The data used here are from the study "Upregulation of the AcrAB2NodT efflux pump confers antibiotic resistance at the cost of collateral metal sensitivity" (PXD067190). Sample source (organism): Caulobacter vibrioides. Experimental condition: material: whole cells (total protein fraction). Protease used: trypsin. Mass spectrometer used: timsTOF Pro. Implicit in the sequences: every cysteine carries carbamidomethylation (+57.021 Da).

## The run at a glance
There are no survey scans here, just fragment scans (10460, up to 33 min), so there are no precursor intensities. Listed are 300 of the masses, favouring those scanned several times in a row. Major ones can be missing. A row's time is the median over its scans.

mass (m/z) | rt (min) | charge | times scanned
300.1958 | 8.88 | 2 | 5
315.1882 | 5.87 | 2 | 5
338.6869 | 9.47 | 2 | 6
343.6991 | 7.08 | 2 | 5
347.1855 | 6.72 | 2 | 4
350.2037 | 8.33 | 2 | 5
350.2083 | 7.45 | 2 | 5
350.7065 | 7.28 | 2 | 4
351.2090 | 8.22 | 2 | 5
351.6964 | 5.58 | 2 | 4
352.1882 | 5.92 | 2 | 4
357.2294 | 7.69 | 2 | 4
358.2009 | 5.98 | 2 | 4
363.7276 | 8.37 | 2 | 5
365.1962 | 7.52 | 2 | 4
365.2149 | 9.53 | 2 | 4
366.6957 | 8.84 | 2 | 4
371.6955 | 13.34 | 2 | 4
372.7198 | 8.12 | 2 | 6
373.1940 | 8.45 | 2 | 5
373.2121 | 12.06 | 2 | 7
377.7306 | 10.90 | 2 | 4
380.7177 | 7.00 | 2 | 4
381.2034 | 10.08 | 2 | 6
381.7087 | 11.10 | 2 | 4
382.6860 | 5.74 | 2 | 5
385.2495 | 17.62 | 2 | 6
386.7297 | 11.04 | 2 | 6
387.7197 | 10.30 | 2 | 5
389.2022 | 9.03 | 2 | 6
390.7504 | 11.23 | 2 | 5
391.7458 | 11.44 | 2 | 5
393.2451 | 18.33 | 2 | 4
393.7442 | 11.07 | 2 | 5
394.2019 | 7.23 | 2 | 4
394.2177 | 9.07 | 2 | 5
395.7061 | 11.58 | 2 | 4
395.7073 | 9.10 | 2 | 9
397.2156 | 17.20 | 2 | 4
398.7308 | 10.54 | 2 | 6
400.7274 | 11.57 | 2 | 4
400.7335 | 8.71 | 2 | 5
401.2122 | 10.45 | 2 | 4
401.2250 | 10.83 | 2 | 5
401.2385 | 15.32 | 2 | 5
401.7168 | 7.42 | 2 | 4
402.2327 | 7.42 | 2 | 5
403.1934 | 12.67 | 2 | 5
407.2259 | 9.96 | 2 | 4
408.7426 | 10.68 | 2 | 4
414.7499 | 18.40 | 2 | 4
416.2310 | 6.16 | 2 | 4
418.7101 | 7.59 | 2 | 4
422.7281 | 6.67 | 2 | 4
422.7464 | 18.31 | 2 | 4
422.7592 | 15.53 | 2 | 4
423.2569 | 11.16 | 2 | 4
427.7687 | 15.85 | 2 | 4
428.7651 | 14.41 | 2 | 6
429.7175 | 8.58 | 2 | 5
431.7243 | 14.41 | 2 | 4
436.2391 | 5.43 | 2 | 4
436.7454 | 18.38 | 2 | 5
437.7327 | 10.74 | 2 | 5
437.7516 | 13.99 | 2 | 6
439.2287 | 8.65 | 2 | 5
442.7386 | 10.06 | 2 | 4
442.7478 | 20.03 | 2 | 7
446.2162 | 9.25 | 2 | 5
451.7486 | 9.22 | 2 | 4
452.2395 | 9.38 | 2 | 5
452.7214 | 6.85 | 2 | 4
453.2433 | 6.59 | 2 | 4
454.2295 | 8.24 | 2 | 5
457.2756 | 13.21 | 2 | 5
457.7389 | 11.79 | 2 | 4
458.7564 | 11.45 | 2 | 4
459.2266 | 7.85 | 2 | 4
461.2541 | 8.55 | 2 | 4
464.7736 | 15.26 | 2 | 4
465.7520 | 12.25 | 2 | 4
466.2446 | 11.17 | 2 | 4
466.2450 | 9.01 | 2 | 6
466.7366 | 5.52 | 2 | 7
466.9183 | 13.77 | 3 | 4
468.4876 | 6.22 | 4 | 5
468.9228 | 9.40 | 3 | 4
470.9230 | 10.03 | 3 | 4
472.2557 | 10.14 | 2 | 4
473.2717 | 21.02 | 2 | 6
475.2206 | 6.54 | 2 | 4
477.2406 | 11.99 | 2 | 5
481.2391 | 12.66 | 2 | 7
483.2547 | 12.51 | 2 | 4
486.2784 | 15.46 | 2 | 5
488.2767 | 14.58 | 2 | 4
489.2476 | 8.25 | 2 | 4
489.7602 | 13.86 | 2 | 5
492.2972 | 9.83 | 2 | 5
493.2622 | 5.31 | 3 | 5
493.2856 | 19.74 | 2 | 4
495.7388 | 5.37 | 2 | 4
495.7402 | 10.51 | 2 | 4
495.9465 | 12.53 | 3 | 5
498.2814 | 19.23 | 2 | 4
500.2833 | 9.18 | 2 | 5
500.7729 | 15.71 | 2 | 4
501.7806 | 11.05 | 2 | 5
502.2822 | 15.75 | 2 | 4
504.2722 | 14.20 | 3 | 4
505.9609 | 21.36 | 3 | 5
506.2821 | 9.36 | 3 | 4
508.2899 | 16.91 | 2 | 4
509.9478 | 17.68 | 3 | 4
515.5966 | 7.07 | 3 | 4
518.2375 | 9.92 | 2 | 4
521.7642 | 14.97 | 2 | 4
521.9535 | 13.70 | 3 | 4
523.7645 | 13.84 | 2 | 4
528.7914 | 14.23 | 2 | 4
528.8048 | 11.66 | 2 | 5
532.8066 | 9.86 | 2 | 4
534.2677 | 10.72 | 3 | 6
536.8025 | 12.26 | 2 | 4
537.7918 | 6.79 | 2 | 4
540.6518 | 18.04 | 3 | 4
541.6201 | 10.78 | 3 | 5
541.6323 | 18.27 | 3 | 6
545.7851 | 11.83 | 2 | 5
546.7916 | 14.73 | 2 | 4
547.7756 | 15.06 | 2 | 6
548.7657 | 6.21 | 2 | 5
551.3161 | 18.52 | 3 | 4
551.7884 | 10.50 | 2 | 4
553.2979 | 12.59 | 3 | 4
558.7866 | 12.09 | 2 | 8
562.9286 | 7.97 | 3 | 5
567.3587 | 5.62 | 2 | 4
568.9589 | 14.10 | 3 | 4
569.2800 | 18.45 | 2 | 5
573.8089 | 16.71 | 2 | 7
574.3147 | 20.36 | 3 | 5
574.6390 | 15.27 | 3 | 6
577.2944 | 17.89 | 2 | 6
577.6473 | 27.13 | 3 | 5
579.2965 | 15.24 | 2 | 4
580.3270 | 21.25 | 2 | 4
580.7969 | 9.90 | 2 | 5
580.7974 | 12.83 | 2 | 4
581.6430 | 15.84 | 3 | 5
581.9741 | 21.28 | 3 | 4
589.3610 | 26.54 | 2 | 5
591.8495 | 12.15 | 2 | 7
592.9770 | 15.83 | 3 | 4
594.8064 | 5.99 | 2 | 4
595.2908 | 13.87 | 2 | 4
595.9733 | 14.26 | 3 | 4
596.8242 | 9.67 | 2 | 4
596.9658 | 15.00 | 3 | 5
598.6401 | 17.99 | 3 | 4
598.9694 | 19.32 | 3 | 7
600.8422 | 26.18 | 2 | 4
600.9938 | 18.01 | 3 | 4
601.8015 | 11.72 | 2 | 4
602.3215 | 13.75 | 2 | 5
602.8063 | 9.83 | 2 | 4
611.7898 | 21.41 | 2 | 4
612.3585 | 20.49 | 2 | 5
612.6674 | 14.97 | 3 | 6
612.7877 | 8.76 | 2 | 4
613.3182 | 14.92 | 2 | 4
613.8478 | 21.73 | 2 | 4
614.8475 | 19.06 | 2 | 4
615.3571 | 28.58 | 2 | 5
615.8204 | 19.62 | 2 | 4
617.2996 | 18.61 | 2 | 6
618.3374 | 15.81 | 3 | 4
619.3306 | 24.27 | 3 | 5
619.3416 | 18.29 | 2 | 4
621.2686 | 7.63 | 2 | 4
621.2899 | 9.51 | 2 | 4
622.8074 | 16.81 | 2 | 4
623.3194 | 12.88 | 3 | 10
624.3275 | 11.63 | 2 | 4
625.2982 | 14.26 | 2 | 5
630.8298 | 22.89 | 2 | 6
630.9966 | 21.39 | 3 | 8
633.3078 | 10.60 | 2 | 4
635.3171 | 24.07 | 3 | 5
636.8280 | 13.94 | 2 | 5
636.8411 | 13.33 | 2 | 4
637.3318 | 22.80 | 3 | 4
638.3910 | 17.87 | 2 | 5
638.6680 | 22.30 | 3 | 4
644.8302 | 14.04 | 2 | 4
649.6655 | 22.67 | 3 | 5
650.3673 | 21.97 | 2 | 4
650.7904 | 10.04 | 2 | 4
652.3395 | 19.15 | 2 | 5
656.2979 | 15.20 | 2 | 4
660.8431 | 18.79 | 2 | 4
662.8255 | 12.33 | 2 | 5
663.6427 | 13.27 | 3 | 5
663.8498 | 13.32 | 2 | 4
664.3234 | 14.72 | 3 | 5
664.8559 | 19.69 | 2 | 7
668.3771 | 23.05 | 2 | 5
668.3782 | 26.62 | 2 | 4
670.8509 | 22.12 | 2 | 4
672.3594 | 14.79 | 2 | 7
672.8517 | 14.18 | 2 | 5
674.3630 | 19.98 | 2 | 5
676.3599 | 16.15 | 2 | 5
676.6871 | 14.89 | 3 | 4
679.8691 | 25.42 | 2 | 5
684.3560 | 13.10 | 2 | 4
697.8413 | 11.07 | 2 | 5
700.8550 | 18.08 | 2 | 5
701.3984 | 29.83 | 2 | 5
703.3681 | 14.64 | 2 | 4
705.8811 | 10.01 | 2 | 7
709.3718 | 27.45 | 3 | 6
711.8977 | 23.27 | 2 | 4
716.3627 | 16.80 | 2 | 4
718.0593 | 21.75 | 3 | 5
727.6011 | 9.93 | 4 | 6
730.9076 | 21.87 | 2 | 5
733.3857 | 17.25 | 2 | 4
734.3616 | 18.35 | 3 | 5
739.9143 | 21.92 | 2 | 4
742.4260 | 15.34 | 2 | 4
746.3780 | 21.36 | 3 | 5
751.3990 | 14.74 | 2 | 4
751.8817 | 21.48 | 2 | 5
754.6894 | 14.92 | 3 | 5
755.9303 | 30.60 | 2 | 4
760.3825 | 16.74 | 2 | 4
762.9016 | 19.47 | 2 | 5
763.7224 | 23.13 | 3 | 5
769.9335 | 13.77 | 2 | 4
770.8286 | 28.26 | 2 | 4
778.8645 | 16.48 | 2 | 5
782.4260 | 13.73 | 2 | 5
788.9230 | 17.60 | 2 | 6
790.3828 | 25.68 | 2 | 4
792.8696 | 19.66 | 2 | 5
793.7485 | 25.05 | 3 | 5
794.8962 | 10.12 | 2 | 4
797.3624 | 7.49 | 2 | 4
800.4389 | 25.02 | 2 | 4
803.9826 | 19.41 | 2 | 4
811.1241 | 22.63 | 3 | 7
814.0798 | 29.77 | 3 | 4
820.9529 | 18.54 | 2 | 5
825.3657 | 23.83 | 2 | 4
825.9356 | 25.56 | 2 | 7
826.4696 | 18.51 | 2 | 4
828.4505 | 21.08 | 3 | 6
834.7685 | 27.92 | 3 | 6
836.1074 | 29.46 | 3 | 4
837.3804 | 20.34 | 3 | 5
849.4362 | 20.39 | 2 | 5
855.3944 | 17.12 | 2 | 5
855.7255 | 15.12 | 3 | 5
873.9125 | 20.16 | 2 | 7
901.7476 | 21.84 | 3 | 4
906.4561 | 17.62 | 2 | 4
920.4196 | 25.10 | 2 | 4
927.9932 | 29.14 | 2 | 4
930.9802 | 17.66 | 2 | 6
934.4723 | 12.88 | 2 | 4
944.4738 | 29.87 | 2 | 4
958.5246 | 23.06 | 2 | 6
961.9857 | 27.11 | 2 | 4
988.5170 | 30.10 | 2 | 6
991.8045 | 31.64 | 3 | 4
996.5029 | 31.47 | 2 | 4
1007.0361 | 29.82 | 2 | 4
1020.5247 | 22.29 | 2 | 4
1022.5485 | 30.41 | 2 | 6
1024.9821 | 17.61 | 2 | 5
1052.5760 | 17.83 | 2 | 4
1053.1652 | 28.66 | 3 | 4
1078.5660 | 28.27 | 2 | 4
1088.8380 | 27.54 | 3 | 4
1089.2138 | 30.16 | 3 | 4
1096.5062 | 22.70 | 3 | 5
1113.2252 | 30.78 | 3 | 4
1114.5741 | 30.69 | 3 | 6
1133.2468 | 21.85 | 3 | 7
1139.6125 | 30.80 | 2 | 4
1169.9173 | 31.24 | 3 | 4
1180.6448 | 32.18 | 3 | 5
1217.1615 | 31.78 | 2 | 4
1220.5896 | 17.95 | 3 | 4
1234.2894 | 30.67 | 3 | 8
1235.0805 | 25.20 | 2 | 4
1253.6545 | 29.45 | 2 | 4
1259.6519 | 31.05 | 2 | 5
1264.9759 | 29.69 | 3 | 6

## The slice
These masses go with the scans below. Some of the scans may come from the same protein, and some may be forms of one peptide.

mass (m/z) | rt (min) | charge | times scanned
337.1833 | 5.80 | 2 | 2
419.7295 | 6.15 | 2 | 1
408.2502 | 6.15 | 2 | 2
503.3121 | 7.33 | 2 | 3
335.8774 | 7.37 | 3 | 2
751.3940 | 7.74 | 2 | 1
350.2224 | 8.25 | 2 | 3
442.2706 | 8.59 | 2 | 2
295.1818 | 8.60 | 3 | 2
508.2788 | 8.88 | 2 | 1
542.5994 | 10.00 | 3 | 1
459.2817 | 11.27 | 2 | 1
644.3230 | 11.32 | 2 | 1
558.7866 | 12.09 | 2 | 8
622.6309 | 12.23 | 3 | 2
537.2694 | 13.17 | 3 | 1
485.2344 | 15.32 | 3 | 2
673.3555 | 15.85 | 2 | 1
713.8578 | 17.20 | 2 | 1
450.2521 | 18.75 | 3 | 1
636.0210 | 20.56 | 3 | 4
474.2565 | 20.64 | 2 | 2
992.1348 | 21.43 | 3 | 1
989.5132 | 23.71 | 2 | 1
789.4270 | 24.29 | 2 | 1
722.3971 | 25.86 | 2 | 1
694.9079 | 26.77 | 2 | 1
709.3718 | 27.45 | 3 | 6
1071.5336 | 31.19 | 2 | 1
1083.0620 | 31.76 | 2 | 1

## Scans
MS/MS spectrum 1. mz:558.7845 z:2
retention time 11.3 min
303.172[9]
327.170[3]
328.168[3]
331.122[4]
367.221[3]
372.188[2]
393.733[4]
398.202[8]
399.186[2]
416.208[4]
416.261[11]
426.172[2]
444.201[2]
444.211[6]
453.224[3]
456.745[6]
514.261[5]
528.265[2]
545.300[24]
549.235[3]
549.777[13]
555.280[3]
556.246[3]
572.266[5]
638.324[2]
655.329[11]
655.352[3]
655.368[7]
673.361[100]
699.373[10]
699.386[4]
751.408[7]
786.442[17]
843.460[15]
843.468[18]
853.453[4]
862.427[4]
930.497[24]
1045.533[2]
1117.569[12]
Fragment ions: 303.172 = y2 +QR | 416.261 = y3 +L | 545.300 = y4 +E | 673.361 = y5 +Q | 786.442 = y6 +I | 393.733 = y6^2 | 843.468 = y7 +G | 930.497 = y8 +S | 1045.533 = y9 +D | 331.122 = b4 | 444.211 = b5 +I | 572.266 = b6 +Q | 655.352 = y5-18 | 456.745 = y8-18^2 | 514.261 = y9-18^2 | 549.777 = precursor-18^2
Rank 1: ADSGIQELQR, near certain, 99%
Source protein: Cell division protein FtsZ (ftsZ, P0CAU9)

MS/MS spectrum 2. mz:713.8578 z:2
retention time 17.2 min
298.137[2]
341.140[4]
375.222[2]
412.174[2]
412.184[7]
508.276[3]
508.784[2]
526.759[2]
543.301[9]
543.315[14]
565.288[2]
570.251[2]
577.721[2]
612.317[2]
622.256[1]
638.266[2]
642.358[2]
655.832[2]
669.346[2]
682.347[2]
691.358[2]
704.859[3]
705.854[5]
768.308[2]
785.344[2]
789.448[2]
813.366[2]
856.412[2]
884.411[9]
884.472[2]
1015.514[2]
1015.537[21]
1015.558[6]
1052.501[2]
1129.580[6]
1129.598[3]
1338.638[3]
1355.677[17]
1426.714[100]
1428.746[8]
Fragment ions: 375.222 = y3 +VEK | 543.315 = y5 +PA | 789.448 = y7 +FV | 1015.537 = y9 +PE | 508.276 = y9^2 | 1129.580 = y10 +N | 565.288 = y10^2 | 1355.677 = y12 +PE | 298.137 = b3 +APE | 412.184 = b4 +N | 638.266 = b6 +PE | 785.344 = b7 +F | 884.411 = b8 +V | 1052.501 = b10 +PA | 1338.638 = y12-17 | 669.346 = y12-18^2 | 768.308 = b7-17 | 856.412 = a8 | 704.859 = precursor-18^2 | 1426.714 = precursor
Rank 1: APENPEFVPAVEK, near certain, 99%
Source protein: TldD/PmbA family protein (CA606_01140, A0A290MGA0)

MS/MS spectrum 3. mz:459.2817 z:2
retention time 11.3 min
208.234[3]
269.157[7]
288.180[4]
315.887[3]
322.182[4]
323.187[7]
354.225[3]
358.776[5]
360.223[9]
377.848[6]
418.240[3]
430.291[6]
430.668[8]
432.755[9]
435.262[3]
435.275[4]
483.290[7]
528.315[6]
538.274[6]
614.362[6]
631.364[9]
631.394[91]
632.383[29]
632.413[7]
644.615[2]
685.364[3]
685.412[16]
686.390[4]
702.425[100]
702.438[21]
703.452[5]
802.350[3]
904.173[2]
Fragment ions: 322.182 = y2 +FR | 435.275 = y3 +I | 631.394 = y5 +PV | 702.425 = y6 +A | 483.290 = b5 | 418.240 = y3-17 | 614.362 = y5-17 | 685.412 = y6-17 | 269.157 = b3-18
Rank 1: SKAPVIFR, near certain, 99%
Source protein: Isoleucine--tRNA ligase (ileS, Q9AAA5)

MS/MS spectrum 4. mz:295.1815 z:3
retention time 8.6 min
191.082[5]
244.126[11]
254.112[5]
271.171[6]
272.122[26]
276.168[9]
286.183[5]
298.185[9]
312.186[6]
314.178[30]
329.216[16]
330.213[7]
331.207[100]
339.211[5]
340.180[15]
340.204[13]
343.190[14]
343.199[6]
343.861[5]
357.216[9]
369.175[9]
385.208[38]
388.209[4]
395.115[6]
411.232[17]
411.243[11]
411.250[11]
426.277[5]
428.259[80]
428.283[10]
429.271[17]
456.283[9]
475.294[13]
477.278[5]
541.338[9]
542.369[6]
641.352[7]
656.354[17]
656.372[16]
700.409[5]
Fragment ions: 331.207 = y3 +GVR | 428.259 = y4 +P | 541.338 = y5 +L | 656.372 = y6 +D | 343.199 = b3 +VKD | 456.283 = b4 +L | 314.178 = y3-17 | 411.232 = y4-17 | 428.283 = a4
Rank 1: VKDLPGVR, near certain, 98%
Source protein: Small ribosomal subunit protein uS12 (rpsL, Q9A3K2)

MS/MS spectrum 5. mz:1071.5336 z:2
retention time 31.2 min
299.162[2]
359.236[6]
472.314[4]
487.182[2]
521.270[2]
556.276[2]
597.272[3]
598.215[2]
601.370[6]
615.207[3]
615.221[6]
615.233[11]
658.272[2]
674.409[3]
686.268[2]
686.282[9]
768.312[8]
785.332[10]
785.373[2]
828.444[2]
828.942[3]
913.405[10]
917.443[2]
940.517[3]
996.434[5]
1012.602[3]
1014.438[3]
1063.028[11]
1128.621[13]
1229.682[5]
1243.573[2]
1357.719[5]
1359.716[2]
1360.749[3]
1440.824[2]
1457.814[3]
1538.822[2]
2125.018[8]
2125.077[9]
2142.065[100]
Fragment ions: 359.236 = y3 +LAR | 472.314 = y4 +I | 601.370 = y5 +E | 1128.621 = y10 | 1229.682 = y11 +T | 1357.719 = y12 +Q | 828.444 = y15^2 +QAV | 487.182 = b5 | 615.233 = b6 +Q | 686.268 = b7 +A | 785.332 = b8 +V | 913.405 = b9 +Q | 1014.438 = b10 +T | 598.215 = b6-17 | 768.312 = b8-17 | 996.434 = b10-18 | 658.272 = a7 | 1063.028 = precursor-17^2 | 2142.065 = precursor | 828.942 = y15^2+i
Rank 1: GDNAEQAVQTDIDIAEILAR, very likely, 90%
Source protein: 3-hydroxyacyl-[acyl-carrier-protein] dehydratase FabZ (fabZ, Q9A714)

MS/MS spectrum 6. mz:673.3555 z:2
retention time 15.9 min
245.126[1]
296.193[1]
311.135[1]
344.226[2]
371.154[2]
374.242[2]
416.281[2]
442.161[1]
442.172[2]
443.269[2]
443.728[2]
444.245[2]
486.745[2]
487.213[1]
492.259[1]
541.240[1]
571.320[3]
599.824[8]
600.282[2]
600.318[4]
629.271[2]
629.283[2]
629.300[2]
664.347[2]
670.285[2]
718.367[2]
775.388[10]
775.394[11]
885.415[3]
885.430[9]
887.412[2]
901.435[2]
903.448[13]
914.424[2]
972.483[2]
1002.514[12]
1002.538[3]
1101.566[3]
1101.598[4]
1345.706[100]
Fragment ions: 374.242 = y4 | 718.367 = y8 | 775.394 = y9 +G | 903.448 = y10 +Q | 1002.514 = y11 +V | 1101.598 = y12 +V | 599.824 = y13^2 +P | 245.126 = b2 +FP | 443.269 = b4 +VV | 571.320 = b5 +Q | 901.435 = b9 | 972.483 = b10 +A | 885.430 = y10-18 | 664.347 = precursor-18^2 | 1345.706 = precursor | 296.193 = int(PVV)
Rank 1: FPVVQGSDAAVGAK, near certain, 99%
Source protein: Isoleucine--tRNA ligase (ileS, Q9AAA5)

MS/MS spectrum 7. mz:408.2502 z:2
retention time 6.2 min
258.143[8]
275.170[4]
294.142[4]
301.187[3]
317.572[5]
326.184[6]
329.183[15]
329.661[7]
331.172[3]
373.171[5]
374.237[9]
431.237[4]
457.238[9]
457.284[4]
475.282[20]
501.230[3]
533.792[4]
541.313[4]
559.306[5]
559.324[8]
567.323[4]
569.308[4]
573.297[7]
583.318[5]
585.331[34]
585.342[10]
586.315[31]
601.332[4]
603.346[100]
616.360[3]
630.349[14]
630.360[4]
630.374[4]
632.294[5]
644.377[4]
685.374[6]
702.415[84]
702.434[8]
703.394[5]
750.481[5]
Fragment ions: 275.170 = y2 +QK | 374.237 = y3 +V | 475.282 = y4 +T | 603.346 = y5 +Q | 702.415 = y6 +V | 258.143 = y2-17 | 457.284 = y4-18 | 585.331 = y5-18 | 586.315 = y5-17 | 685.374 = y6-17 | 329.183 = int(VQT) | 457.238 = int(QTVQ)
Rank 1: IVQTVQK, near certain, 99%
Source protein: RNA polymerase sigma factor RpoD (rpoD, P52324)

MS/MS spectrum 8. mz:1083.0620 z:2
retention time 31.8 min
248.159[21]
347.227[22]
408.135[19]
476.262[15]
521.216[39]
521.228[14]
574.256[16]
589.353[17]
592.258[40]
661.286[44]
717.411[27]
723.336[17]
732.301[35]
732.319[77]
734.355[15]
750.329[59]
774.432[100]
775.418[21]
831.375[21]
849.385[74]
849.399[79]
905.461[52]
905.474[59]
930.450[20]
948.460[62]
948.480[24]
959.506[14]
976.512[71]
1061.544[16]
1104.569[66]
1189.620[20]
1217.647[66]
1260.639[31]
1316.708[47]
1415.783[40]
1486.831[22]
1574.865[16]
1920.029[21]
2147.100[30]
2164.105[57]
Fragment ions: 248.159 = y2 +TK | 347.227 = y3 +V | 476.262 = y4 +E | 589.353 = y5 +L | 717.411 = y6 +Q | 774.432 = y7 +G | 905.474 = y8 +M | 976.512 = y9 +A | 1104.569 = y10 +Q | 1217.647 = y11 +L | 1316.708 = y12 +V | 1415.783 = y13 +V | 1486.831 = y14 +A | 408.135 = b3 +DEY | 521.228 = b4 +L | 592.258 = b5 +A | 750.329 = b7 +SA | 849.399 = b8 +V | 948.460 = b9 +V | 1061.544 = b10 +L | 1189.620 = b11 +Q | 1260.639 = b12 +A | 574.256 = b5-18 | 661.286 = b6-18 | 732.319 = b7-18 | 831.375 = b8-18 | 930.450 = b9-18
Rank 1: DEYLASAVVLQAMGQLEVTK, near certain, 99%
Source protein: Outer membrane protein TolC, putative (CC_1318, Q9A8N5)

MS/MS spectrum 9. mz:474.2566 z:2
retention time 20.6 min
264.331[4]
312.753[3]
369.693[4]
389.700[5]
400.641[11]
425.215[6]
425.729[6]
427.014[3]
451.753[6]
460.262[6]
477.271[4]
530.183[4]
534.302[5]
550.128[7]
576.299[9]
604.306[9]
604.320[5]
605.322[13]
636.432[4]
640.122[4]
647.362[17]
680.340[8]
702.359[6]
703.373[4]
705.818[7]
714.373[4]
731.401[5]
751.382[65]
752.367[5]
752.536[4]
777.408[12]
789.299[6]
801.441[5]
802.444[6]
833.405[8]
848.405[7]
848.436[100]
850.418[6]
Fragment ions: 604.320 = y6 | 751.382 = y7 +F | 848.436 = y8 +P | 647.362 = b5 | 801.441 = b7 +PG
Rank 1: VPFRFPGGA, near certain, 99%
Source protein: Uncharacterized protein (B7Z12_07570, A0A258D9Q7)

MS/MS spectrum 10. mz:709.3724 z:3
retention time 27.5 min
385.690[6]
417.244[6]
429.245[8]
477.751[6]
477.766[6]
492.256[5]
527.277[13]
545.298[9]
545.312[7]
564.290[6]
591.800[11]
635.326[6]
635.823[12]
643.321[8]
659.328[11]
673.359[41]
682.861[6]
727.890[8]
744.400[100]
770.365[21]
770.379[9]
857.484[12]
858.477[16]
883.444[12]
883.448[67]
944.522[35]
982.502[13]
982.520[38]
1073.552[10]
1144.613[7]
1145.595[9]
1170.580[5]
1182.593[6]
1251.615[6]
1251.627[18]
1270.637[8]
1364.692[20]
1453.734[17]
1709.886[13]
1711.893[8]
Fragment ions: 417.244 = y3 +LER | 545.298 = y4 +Q | 673.359 = y5 +Q | 744.400 = y6 +A | 857.484 = y7 +I | 429.245 = y7^2 | 944.522 = y8 +S | 1073.552 = y9 +E | 1144.613 = y10 +A | 770.365 = b7 | 385.690 = b7^2 | 883.448 = b8 +L | 982.520 = b9 +V | 527.277 = b10^2 +A | 1182.593 = b11 +E | 591.800 = b11^2 | 635.326 = b12^2 +S | 1453.734 = b14 +IA | 1709.886 = b16 +QQ | 564.290 = y10-17^2 | 1251.627 = b12-18 | 1364.692 = b13-18 | 682.861 = b13-18^2
Rank 1: KPETDAQLVAESIAQQLER, near certain, 99%
Source protein: Small ribosomal subunit protein uS3 (rpsC, Q9A8U7)

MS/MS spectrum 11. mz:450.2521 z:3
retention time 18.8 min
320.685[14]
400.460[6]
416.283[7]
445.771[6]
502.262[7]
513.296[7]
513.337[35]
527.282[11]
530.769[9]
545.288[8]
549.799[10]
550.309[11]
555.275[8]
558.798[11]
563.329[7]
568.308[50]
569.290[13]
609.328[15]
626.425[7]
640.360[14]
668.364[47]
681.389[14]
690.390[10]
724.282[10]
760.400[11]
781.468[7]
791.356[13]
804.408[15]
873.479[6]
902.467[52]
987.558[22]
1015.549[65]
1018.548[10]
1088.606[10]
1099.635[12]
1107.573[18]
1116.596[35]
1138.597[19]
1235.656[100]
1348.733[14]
Fragment ions: 568.308 = y5 | 681.389 = y6 +I | 1138.597 = y10 | 1235.656 = y11 +P | 569.290 = b5 | 668.364 = b6 +V | 1015.549 = b9 +IPH | 445.771 = y8-18^2 | 609.328 = y11-18^2 | 640.360 = a6 | 987.558 = a9 | 1348.733 = precursor | 555.275 = int(PDDKV)
Rank 1: LPDDKVIPHLTT, near certain, 99%
Source protein: Cytochrome b (CC_0473, Q9AAW9)

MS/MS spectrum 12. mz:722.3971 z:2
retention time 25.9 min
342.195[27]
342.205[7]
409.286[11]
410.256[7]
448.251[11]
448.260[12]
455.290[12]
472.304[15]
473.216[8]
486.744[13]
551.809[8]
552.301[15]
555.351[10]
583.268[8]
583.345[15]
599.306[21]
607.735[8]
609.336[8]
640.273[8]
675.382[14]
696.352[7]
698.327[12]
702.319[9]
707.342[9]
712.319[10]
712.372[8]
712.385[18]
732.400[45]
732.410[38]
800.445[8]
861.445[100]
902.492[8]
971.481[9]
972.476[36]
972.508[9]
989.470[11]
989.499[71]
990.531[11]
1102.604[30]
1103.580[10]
Fragment ions: 448.260 = y4 | 675.382 = y6 +NI | 732.410 = y7 +G | 861.445 = y8 +E | 989.499 = y9 +Q | 1102.604 = y10 +I | 551.809 = y10^2 | 342.205 = b3 +LDL | 455.290 = b4 +I | 583.345 = b5 +Q | 712.385 = b6 +E | 971.481 = y9-18 | 972.476 = y9-17 | 486.744 = y9-17^2 | 555.351 = a5
Rank 1: LDLIQEGNIGLMK, near certain, 99%
Source protein: RNA polymerase sigma factor RpoD (rpoD, P52324)

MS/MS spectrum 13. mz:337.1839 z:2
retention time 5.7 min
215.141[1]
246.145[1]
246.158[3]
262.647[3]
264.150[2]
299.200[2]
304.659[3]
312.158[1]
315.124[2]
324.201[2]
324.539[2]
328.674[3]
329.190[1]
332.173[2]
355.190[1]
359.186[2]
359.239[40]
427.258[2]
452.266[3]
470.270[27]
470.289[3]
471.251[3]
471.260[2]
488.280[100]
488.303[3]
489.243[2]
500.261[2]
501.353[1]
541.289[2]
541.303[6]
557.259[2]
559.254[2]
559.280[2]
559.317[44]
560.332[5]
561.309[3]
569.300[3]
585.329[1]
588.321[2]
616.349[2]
Fragment ions: 246.158 = y2 +AR | 359.239 = y3 +I | 488.280 = y4 +E | 559.317 = y5 +A | 616.349 = y6 +G | 315.124 = b4 | 470.270 = y4-18 | 471.260 = y4-17 | 541.303 = y5-18 | 328.674 = precursor-17^2
Rank 1: GGAEIAR, near certain, 98%
Source protein: Small ribosomal subunit protein uS3 (rpsC, Q9A8U7)

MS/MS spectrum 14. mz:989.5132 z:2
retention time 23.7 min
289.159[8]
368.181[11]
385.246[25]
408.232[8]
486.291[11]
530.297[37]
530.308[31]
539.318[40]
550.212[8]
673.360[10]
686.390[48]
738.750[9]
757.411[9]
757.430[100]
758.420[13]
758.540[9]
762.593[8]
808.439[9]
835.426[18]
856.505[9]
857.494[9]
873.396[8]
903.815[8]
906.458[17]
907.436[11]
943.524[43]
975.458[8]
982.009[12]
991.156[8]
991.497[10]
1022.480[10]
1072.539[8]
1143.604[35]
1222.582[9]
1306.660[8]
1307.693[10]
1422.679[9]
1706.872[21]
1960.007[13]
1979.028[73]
Fragment ions: 289.159 = y2 +NR | 530.308 = y4 +QI | 686.390 = y6 +GV | 757.430 = y7 +A | 856.505 = y8 +V | 943.524 = y9 +S | 1143.604 = y11 +AE | 1306.660 = y12 +Y | 1706.872 = y16 | 385.246 = b4 | 486.291 = b5 +T | 835.426 = b8 +ADY | 906.458 = b9 +A | 539.318 = b6-18
Rank 1: TAVLTADYAESVAGVQINR, near certain, 99%
Source protein: Acetyl-CoA C-acetyltransferase (CA606_15015, A0A290N0X9)

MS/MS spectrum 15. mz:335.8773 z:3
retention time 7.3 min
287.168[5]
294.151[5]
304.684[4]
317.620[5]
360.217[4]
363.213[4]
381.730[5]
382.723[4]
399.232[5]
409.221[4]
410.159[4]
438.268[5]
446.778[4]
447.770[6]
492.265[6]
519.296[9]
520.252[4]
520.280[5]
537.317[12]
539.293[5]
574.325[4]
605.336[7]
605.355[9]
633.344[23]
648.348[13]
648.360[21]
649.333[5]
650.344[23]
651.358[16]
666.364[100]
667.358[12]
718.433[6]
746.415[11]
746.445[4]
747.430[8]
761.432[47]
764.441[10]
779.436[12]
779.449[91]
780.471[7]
Fragment ions: 537.317 = y4 | 666.364 = y5 +E | 779.449 = y6 +I | 446.778 = y7^2 +I | 363.213 = y3-18 | 648.360 = y5-18 | 649.333 = y5-17 | 761.432 = y6-18 | 399.232 = int(IER)
Rank 1: IIIERPHK, very likely, 95%
Source protein: Small ribosomal subunit protein uS3 (rpsC, Q9A8U7)

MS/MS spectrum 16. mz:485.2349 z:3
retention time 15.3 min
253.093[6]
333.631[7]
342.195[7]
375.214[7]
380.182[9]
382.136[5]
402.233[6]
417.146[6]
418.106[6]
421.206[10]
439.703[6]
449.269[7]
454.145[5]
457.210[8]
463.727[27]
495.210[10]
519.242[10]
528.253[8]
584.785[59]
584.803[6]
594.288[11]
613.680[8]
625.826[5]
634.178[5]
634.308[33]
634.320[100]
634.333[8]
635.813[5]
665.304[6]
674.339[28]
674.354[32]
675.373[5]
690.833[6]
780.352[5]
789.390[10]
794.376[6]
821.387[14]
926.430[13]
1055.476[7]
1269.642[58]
Fragment ions: 674.354 = y6 | 789.390 = y7 +D | 926.430 = y8 +H | 463.727 = y8^2 | 1055.476 = y9 +E | 528.253 = y9^2 | 584.785 = y10^2 +L | 634.320 = y11^2 +V | 780.352 = b7 | 519.242 = y9-18^2 | 253.093 = int(HD) | 382.136 = int(EHD)
Rank 1: GEVLEHDPMALDK, near certain, 99%
Source protein: Small ribosomal subunit protein uS3 (rpsC, Q9A8U7)

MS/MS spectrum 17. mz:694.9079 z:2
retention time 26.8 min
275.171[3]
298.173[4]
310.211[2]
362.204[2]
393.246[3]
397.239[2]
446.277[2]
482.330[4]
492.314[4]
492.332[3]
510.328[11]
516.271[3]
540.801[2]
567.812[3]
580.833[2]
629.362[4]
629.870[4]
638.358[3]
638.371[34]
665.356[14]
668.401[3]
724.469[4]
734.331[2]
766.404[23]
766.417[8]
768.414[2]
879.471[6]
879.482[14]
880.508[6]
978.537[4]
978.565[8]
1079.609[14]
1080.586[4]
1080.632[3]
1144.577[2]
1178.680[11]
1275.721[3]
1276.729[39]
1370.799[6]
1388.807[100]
Fragment ions: 275.171 = y3 +AGK | 665.356 = y7 | 766.404 = y8 +T | 879.482 = y9 +L | 978.565 = y10 +V | 1079.609 = y11 +T | 1178.680 = y12 +V | 1275.721 = y13 +P | 638.371 = y13^2 | 310.211 = b3 +IPV | 510.328 = b5 +TV | 724.469 = b7 +LT | 580.833 = y12-18^2 | 629.362 = y13-18^2 | 393.246 = b4-18 | 492.314 = b5-18 | 482.330 = a5 | 1388.807 = precursor | 298.173 = int(PVT)
Rank 1: IPVTVLTGYLGAGK, near certain, 99%
Source protein: Cobalamin biosynthesis protein CobW (B7Z12_15535, A0A258CYJ1)

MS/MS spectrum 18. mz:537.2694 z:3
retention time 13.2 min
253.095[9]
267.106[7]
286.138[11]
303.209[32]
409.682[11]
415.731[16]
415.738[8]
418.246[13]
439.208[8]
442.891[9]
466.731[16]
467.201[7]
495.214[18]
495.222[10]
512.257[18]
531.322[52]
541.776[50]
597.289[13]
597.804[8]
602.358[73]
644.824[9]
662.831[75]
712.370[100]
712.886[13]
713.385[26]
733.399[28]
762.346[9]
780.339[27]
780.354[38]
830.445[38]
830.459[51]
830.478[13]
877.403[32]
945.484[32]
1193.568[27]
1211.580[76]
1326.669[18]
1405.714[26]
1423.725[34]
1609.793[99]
Relative to scan 16, the neutral mass is about 156.10 Da heavier. The peaks in common include scan 16's b7. Shifted by that mass, divided by the ion's charge: that scan's y6 to 830.459 (y7 here), y7 to 945.484 (y8 here), y8^2 to 541.776 (y9^2 here), y9 to 1211.580 (y10 here), y10^2 to 662.831 (y11^2 here).
Fragment ions: 303.209 = y2 +KR | 418.246 = y3 +D | 531.322 = y4 +L | 602.358 = y5 +A | 733.399 = y6 +M | 830.459 = y7 +P | 415.731 = y7^2 | 945.484 = y8 +D | 541.776 = y9^2 +H | 1211.580 = y10 +E | 662.831 = y11^2 +L | 1423.725 = y12 +V | 712.370 = y12^2 | 286.138 = b3 +GEV | 780.354 = b7 | 877.403 = b8 +P | 439.208 = b8^2 | 1193.568 = y10-18 | 597.289 = y10-18^2 | 1405.714 = y12-18 | 762.346 = b7-18 | 1609.793 = precursor | 253.095 = int(HD) | 267.106 = int(EH) | 495.222 = int(LEHD)
Rank 1: GEVLEHDPMALDKR, near certain, 99%
Source protein: Small ribosomal subunit protein uS3 (rpsC, Q9A8U7)

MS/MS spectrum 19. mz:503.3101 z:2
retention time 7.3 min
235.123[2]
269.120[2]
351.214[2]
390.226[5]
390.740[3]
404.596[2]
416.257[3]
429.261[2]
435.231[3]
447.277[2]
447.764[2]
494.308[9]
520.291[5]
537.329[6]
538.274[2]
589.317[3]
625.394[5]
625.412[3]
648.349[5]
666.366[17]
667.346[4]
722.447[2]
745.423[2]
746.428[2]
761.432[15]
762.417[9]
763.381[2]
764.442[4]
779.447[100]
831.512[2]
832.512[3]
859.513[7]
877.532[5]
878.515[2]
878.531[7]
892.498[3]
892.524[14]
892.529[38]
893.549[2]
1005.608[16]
Same neutral mass as scan 15, in a different charge state and at about the same time. The peaks in common include scan 15's y4, y5 and y6.
Fragment ions: 537.329 = y4 | 666.366 = y5 +E | 779.447 = y6 +I | 390.226 = y6^2 | 892.529 = y7 +I | 625.412 = b5 | 722.447 = b6 +P | 859.513 = b7 +H | 520.291 = y4-17 | 648.349 = y5-18 | 761.432 = y6-18 | 762.417 = y6-17 | 831.512 = a7 | 494.308 = precursor-18^2
Rank 1: IIIERPHK, near certain, 99%
Source protein: Small ribosomal subunit protein uS3 (rpsC, Q9A8U7)

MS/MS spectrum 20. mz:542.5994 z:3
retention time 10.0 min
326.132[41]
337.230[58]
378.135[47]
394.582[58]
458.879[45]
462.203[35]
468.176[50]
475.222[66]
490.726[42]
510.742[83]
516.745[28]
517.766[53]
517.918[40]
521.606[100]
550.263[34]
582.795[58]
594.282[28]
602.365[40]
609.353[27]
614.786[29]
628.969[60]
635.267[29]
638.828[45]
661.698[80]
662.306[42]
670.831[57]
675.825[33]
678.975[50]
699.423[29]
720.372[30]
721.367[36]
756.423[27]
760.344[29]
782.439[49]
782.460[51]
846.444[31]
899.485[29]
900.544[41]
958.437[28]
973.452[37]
Against scan 18, the neutral mass is about 15.99 Da heavier. The peaks in common include that scan's y5. Moved by the same mass, divided by the ion's charge: scan 18's y7 to 846.444, y11^2 to 670.831, y12^2 to 720.372.
Fragment ions: 602.365 = y5 | 846.444 = y7 +PM[+15.9949] | 670.831 = y11^2 | 720.372 = y12^2 +V | 662.306 = b12^2
Rank 1: GEVLEHDPM[+15.9949]ALDKR, very likely, 90%
Source protein: Small ribosomal subunit protein uS3 (rpsC, Q9A8U7)

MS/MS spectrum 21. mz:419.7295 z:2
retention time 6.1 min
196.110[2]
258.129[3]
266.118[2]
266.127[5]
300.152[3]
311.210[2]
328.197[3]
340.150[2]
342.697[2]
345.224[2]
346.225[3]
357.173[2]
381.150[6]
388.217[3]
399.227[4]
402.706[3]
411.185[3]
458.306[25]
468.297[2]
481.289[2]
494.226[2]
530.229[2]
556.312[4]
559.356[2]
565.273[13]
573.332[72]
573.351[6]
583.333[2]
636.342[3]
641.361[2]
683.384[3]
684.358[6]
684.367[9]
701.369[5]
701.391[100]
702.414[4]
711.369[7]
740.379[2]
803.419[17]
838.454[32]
Fragment ions: 345.224 = y3 +AVR | 458.306 = y4 +L | 573.332 = y5 +D | 701.391 = y6 +Q | 266.127 = b2 +HQ | 381.150 = b3 +D | 565.273 = b5 +LA | 328.197 = y3-17 | 556.312 = y5-17 | 683.384 = y6-18 | 684.367 = y6-17 | 838.454 = precursor | 300.152 = int(DLA) | 357.173 = int(QDL)
Rank 1: HQDLAVR, near certain, 99%
Source protein: Small ribosomal subunit protein uS3 (rpsC, Q9A8U7)

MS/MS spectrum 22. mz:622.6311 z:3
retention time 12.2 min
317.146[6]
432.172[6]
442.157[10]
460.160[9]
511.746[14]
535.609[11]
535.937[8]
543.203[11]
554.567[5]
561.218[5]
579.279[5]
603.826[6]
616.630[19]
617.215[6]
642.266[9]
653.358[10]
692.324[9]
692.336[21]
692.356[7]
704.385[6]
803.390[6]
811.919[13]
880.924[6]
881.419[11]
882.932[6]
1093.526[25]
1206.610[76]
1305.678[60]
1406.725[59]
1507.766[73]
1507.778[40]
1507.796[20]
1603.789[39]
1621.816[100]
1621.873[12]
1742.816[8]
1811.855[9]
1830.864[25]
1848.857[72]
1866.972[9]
Fragment ions: 692.336 = y6 | 511.746 = y9^2 +SDK | 1093.526 = y10 +A | 1206.610 = y11 +I | 1305.678 = y12 +V | 1406.725 = y13 +T | 1507.778 = y14 +T | 1621.816 = y15 +N | 561.218 = b5 | 442.157 = b4-18 | 543.203 = b5-18 | 642.266 = b6-18 | 616.630 = precursor-18^3 | 317.146 = int(NTT)
Rank 1: DENTTVIASDKPAAYDR, near certain, 99%
Source protein: RNA polymerase sigma factor RpoD (rpoD, P52324)

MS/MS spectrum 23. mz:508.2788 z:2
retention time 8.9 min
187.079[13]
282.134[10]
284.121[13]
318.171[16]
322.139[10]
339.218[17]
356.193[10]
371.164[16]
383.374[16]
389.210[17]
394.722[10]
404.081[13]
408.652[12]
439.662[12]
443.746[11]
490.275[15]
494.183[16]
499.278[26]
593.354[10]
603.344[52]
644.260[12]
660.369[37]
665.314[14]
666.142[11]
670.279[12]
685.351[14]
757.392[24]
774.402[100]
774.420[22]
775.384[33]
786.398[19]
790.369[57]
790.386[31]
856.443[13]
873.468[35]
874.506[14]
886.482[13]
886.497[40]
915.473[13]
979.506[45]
Fragment ions: 318.171 = y4 | 389.210 = y5 +A | 603.344 = y7 +LT | 660.369 = y8 +G | 774.402 = y9 +N | 873.468 = y10 +V | 356.193 = b4 | 757.392 = y9-17 | 856.443 = y10-17 | 499.278 = precursor-18^2
Rank 1: AAVNGLTAGGGK, near certain, 99%
Source protein: UDP-N-acetylmuramoylalanine--D-glutamate ligase (murD, Q9A597)

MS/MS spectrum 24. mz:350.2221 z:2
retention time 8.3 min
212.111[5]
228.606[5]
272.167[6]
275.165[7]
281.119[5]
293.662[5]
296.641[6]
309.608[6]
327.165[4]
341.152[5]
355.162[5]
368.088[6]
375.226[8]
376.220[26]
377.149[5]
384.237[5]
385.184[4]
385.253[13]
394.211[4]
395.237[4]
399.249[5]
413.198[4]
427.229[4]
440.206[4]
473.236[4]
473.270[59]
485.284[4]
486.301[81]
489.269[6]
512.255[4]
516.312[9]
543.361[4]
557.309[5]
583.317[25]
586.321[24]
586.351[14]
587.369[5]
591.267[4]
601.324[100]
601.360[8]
Fragment ions: 376.220 = y4 | 473.270 = y5 +P | 586.351 = y6 +L
Rank 1: LLPTAGK, likely, 65%
Source protein: Crossover junction endodeoxyribonuclease RuvC (ruvC, Q9A3G6), if the peptide is right

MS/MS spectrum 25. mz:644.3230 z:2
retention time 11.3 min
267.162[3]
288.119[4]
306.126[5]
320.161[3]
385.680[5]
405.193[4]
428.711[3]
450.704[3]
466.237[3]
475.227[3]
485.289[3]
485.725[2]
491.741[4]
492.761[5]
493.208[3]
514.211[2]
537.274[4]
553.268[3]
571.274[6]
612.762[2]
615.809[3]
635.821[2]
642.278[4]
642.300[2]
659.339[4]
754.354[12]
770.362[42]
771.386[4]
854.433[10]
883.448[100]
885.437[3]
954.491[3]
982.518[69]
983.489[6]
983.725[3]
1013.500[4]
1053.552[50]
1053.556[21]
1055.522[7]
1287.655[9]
Against scan 10, this peptide measures about 838.46 Da lighter. Recurring here: that scan's b7, b7^2, b8 and b9.
Fragment ions: 306.126 = y3 +AES | 405.193 = y4 +V | 571.274 = b5 | 642.300 = b6 +A | 770.362 = b7 +Q | 385.680 = b7^2 | 883.448 = b8 +L | 982.518 = b9 +V | 1053.556 = b10 +A | 288.119 = y3-18 | 553.268 = b5-18 | 635.821 = precursor-17^2 | 514.211 = int(PETDA)
Rank 1: KPETDAQLVAES, near certain, 99%
Source protein: Small ribosomal subunit protein uS3 (rpsC, Q9A8U7)

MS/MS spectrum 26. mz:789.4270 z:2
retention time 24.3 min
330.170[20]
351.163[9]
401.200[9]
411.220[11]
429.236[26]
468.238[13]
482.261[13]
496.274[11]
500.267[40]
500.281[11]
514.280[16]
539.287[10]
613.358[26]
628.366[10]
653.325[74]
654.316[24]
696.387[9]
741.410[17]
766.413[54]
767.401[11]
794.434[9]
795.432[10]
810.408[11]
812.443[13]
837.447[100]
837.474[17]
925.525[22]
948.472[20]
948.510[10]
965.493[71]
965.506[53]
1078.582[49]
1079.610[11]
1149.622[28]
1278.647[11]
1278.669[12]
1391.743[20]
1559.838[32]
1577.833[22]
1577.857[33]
Fragment ions: 411.220 = y3 +YTK | 468.238 = y4 +G | 539.287 = y5 +A | 653.325 = y7 +GG | 766.413 = y8 +L | 837.447 = y9 +A | 965.506 = y10 +Q | 1078.582 = y11 +I | 1149.622 = y12 +A | 1278.669 = y13 +E | 1391.743 = y14 +L | 696.387 = y14^2 | 429.236 = b4 | 500.267 = b5 +A | 613.358 = b6 +I | 741.410 = b7 +Q | 812.443 = b8 +A | 925.525 = b9 +L | 948.472 = y10-17 | 482.261 = b5-18 | 794.434 = b8-18 | 795.432 = b8-17 | 1577.857 = precursor | 401.200 = int(SLEA)
Rank 1: VSLEAIQALGGAGYTK, near certain, 99%
Source protein: Isovaleryl-CoA dehydrogenase, mitochondrial (CC_2172, Q9A6C2)

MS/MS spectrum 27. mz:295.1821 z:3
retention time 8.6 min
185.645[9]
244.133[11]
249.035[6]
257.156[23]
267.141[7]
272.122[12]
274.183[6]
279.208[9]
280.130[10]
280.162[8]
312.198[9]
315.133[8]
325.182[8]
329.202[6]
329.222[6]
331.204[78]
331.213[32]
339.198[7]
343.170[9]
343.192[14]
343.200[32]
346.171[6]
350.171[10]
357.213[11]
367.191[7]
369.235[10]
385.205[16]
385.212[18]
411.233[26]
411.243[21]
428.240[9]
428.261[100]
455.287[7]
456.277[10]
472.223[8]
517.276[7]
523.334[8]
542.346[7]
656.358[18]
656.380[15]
The same precursor as scan 4 and at about the same time. The peaks in common include scan 4's b3, b4, y3, y4 and y6.
Fragment ions: 274.183 = y2 +VR | 331.213 = y3 +G | 428.261 = y4 +P | 656.380 = y6 +DL | 343.200 = b3 +VKD | 456.277 = b4 +L | 257.156 = y2-17 | 411.233 = y4-17 | 325.182 = b3-18 | 357.213 = int(KDL)
Rank 1: VKDLPGVR, near certain, 99%
Source protein: Small ribosomal subunit protein uS12 (rpsL, Q9A3K2)

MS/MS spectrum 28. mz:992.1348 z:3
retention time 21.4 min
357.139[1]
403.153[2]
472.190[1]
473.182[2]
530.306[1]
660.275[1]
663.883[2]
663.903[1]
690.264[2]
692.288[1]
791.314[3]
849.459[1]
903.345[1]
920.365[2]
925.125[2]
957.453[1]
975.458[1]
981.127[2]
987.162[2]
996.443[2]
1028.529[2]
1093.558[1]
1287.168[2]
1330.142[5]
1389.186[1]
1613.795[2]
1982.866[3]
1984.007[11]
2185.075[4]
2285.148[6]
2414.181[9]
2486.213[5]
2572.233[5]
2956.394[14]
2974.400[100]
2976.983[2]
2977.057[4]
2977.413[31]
Fragment ions: 530.306 = y10^2 | 663.883 = y13^2 +GPL | 1984.007 = y20 | 2285.148 = y23 +TEA | 2414.181 = y24 +E | 2572.233 = y26 +SA | 1330.142 = y27^2 +S | 403.153 = b4 | 690.264 = b7 +SAE | 791.314 = b8 +T | 920.365 = b9 +E | 903.345 = b9-17 | 2974.400 = precursor
Rank 1: SNNSSAETEAPETTGGDGPLLDLTDAGVKK, very likely, 90%
Source protein: RNA polymerase sigma factor RpoD (rpoD, P52324)

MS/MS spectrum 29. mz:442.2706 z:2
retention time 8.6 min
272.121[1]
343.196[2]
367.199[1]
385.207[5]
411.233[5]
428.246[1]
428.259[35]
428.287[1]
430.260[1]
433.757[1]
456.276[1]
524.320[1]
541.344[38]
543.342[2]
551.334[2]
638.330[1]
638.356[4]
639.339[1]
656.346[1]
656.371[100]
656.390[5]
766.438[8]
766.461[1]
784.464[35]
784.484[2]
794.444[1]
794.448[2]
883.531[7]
The same neutral mass as scan 27, at another charge and at about the same time. Shared peaks include scan 27's b3, b4, y4 and y6.
Fragment ions: 428.259 = y4 | 541.344 = y5 +L | 656.371 = y6 +D | 784.464 = y7 +K | 343.196 = b3 +VKD | 456.276 = b4 +L | 411.233 = y4-17 | 524.320 = y5-17 | 638.356 = y6-18 | 639.339 = y6-17 | 766.461 = y7-18 | 428.287 = a4 | 433.757 = precursor-17^2 | 883.531 = precursor
Rank 1: VKDLPGVR, near certain, 99%
Source protein: Small ribosomal subunit protein uS12 (rpsL, Q9A3K2)

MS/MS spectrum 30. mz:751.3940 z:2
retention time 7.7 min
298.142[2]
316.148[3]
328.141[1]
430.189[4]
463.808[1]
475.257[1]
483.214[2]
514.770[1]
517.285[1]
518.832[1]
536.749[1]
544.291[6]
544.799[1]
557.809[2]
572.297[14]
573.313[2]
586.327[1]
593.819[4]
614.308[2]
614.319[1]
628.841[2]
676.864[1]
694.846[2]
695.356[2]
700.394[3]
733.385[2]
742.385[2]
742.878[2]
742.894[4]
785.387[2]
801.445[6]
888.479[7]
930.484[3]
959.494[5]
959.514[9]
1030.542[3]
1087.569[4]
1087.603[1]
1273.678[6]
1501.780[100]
Fragment ions: 475.257 = y5 | 572.297 = y6 +P | 700.394 = y7 +K | 801.445 = y8 +T | 888.479 = y9 +S | 959.514 = y10 +A | 1030.542 = y11 +A | 1087.569 = y12 +G | 544.291 = y12^2 | 593.819 = y13^2 +V | 1273.678 = y14 +S | 694.846 = y15^2 +D | 316.148 = b3 +IDS | 614.319 = b7 | 930.484 = b10 +STK | 298.142 = b3-18 | 742.385 = precursor-18^2 | 742.878 = precursor-17^2 | 1501.780 = precursor
Rank 1: IDSVGAASTKPPSGSK, near certain, 99%
Source protein: Outer membrane protein TolC, putative (CC_1318, Q9A8N5)

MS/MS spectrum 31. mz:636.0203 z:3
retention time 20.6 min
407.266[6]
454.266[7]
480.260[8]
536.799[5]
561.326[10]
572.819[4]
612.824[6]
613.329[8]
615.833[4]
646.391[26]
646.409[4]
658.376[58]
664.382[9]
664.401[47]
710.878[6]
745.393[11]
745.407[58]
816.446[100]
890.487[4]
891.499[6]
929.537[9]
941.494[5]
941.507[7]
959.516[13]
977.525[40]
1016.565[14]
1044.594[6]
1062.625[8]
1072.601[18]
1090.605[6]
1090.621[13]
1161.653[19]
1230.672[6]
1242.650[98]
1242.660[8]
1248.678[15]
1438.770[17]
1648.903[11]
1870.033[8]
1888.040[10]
Fragment ions: 561.326 = y5 | 658.376 = y6 +P | 745.407 = y7 +S | 816.446 = y8 +A | 929.537 = y9 +I | 1016.565 = y10 +S | 1242.660 = y12 +PE | 1438.770 = y14 +PV | 1648.903 = y16 +PL | 664.401 = b6 | 890.487 = b8 +PE | 977.525 = b9 +S | 1090.621 = b10 +I | 1161.653 = b11 +A | 1248.678 = b12 +S | 612.824 = y12-18^2 | 613.329 = y12-17^2 | 710.878 = y14-18^2 | 646.391 = b6-18 | 959.516 = b9-18 | 480.260 = b9-18^2 | 1072.601 = b10-18 | 536.799 = b10-18^2 | 572.819 = b11-17^2 | 1230.672 = b12-18 | 615.833 = b12-18^2 | 407.266 = int(PLPV)
Rank 1: EKPLPVPESIASPALTEK, near certain, 99%
Source protein: Cytochrome b (CC_0473, Q9AAW9)

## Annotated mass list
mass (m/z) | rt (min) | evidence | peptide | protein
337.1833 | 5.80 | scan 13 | GGAEIAR | rpsC
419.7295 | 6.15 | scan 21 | HQDLAVR | rpsC
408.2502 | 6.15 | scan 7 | IVQTVQK | rpoD
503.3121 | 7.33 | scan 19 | IIIERPHK | rpsC
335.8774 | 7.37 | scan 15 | IIIERPHK | rpsC
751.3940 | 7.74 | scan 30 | IDSVGAASTKPPSGSK | Outer membrane protein TolC, putative (Q9A8N5)
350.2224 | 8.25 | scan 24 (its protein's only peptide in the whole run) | LLPTAGK (uncertain) | ruvC, if the peptide is right (rests on one peptide)
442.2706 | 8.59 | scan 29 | VKDLPGVR | rpsL
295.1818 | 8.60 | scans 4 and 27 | VKDLPGVR | rpsL
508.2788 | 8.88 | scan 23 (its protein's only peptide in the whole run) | AAVNGLTAGGGK | murD (rests on one peptide)
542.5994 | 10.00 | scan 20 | GEVLEHDPM[+15.9949]ALDKR | rpsC
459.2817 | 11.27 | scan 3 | SKAPVIFR | ileS
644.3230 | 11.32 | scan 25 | KPETDAQLVAES | rpsC
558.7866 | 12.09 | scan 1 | ADSGIQELQR | ftsZ
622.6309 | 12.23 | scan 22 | DENTTVIASDKPAAYDR | rpoD
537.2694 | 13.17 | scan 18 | GEVLEHDPMALDKR | rpsC
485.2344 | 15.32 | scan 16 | GEVLEHDPMALDK | rpsC
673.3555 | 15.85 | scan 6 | FPVVQGSDAAVGAK | ileS
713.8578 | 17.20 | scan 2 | APENPEFVPAVEK | TldD/PmbA family protein (A0A290MGA0)
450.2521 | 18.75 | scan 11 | LPDDKVIPHLTT | Cytochrome b (Q9AAW9)
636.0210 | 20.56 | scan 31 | EKPLPVPESIASPALTEK | Cytochrome b (Q9AAW9)
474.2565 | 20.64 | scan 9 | VPFRFPGGA | Uncharacterized protein (A0A258D9Q7)
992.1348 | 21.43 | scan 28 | SNNSSAETEAPETTGGDGPLLDLTDAGVKK | rpoD
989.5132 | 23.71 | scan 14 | TAVLTADYAESVAGVQINR | Acetyl-CoA C-acetyltransferase (A0A290N0X9)
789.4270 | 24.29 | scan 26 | VSLEAIQALGGAGYTK | Isovaleryl-CoA dehydrogenase, mitochondrial (Q9A6C2)
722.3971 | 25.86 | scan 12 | LDLIQEGNIGLMK | rpoD
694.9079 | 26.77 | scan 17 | IPVTVLTGYLGAGK | Cobalamin biosynthesis protein CobW (A0A258CYJ1)
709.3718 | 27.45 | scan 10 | KPETDAQLVAESIAQQLER | rpsC
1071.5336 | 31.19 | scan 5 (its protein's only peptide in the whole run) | GDNAEQAVQTDIDIAEILAR | fabZ (rests on one peptide)
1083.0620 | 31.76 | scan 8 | DEYLASAVVLQAMGQLEVTK | Outer membrane protein TolC, putative (Q9A8N5)

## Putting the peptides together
- Scans 3 and 6: 2 peptides of Isoleucine--tRNA ligase (ileS, Q9AAA5). These scans cover residues 229-242 and 443-450 of its 969 residues.
- Scans 7, 12, 22 and 28: 4 peptides of RNA polymerase sigma factor RpoD (rpoD, P52324). These scans cover residues 2-31, 94-110, 400-406 and 441-453 of its 652 residues.
- Scans 8 and 30: 2 peptides of Outer membrane protein TolC, putative (CC_1318, Q9A8N5). These scans cover residues 416-435 and 468-483 of its 483 residues.
- Scans 10, 13, 15, 16, 18, 19, 20, 21 and 25: 7 peptides of Small ribosomal subunit protein uS3 (rpsC, Q9A8U7). These scans cover residues 34-40, 55-62, 108-126, 158-164 and 205-218 of its 250 residues.
- Scans 11 and 31: 2 peptides of Cytochrome b (CC_0473, Q9AAW9). These scans cover residues 359-370 and 407-424 of its 426 residues.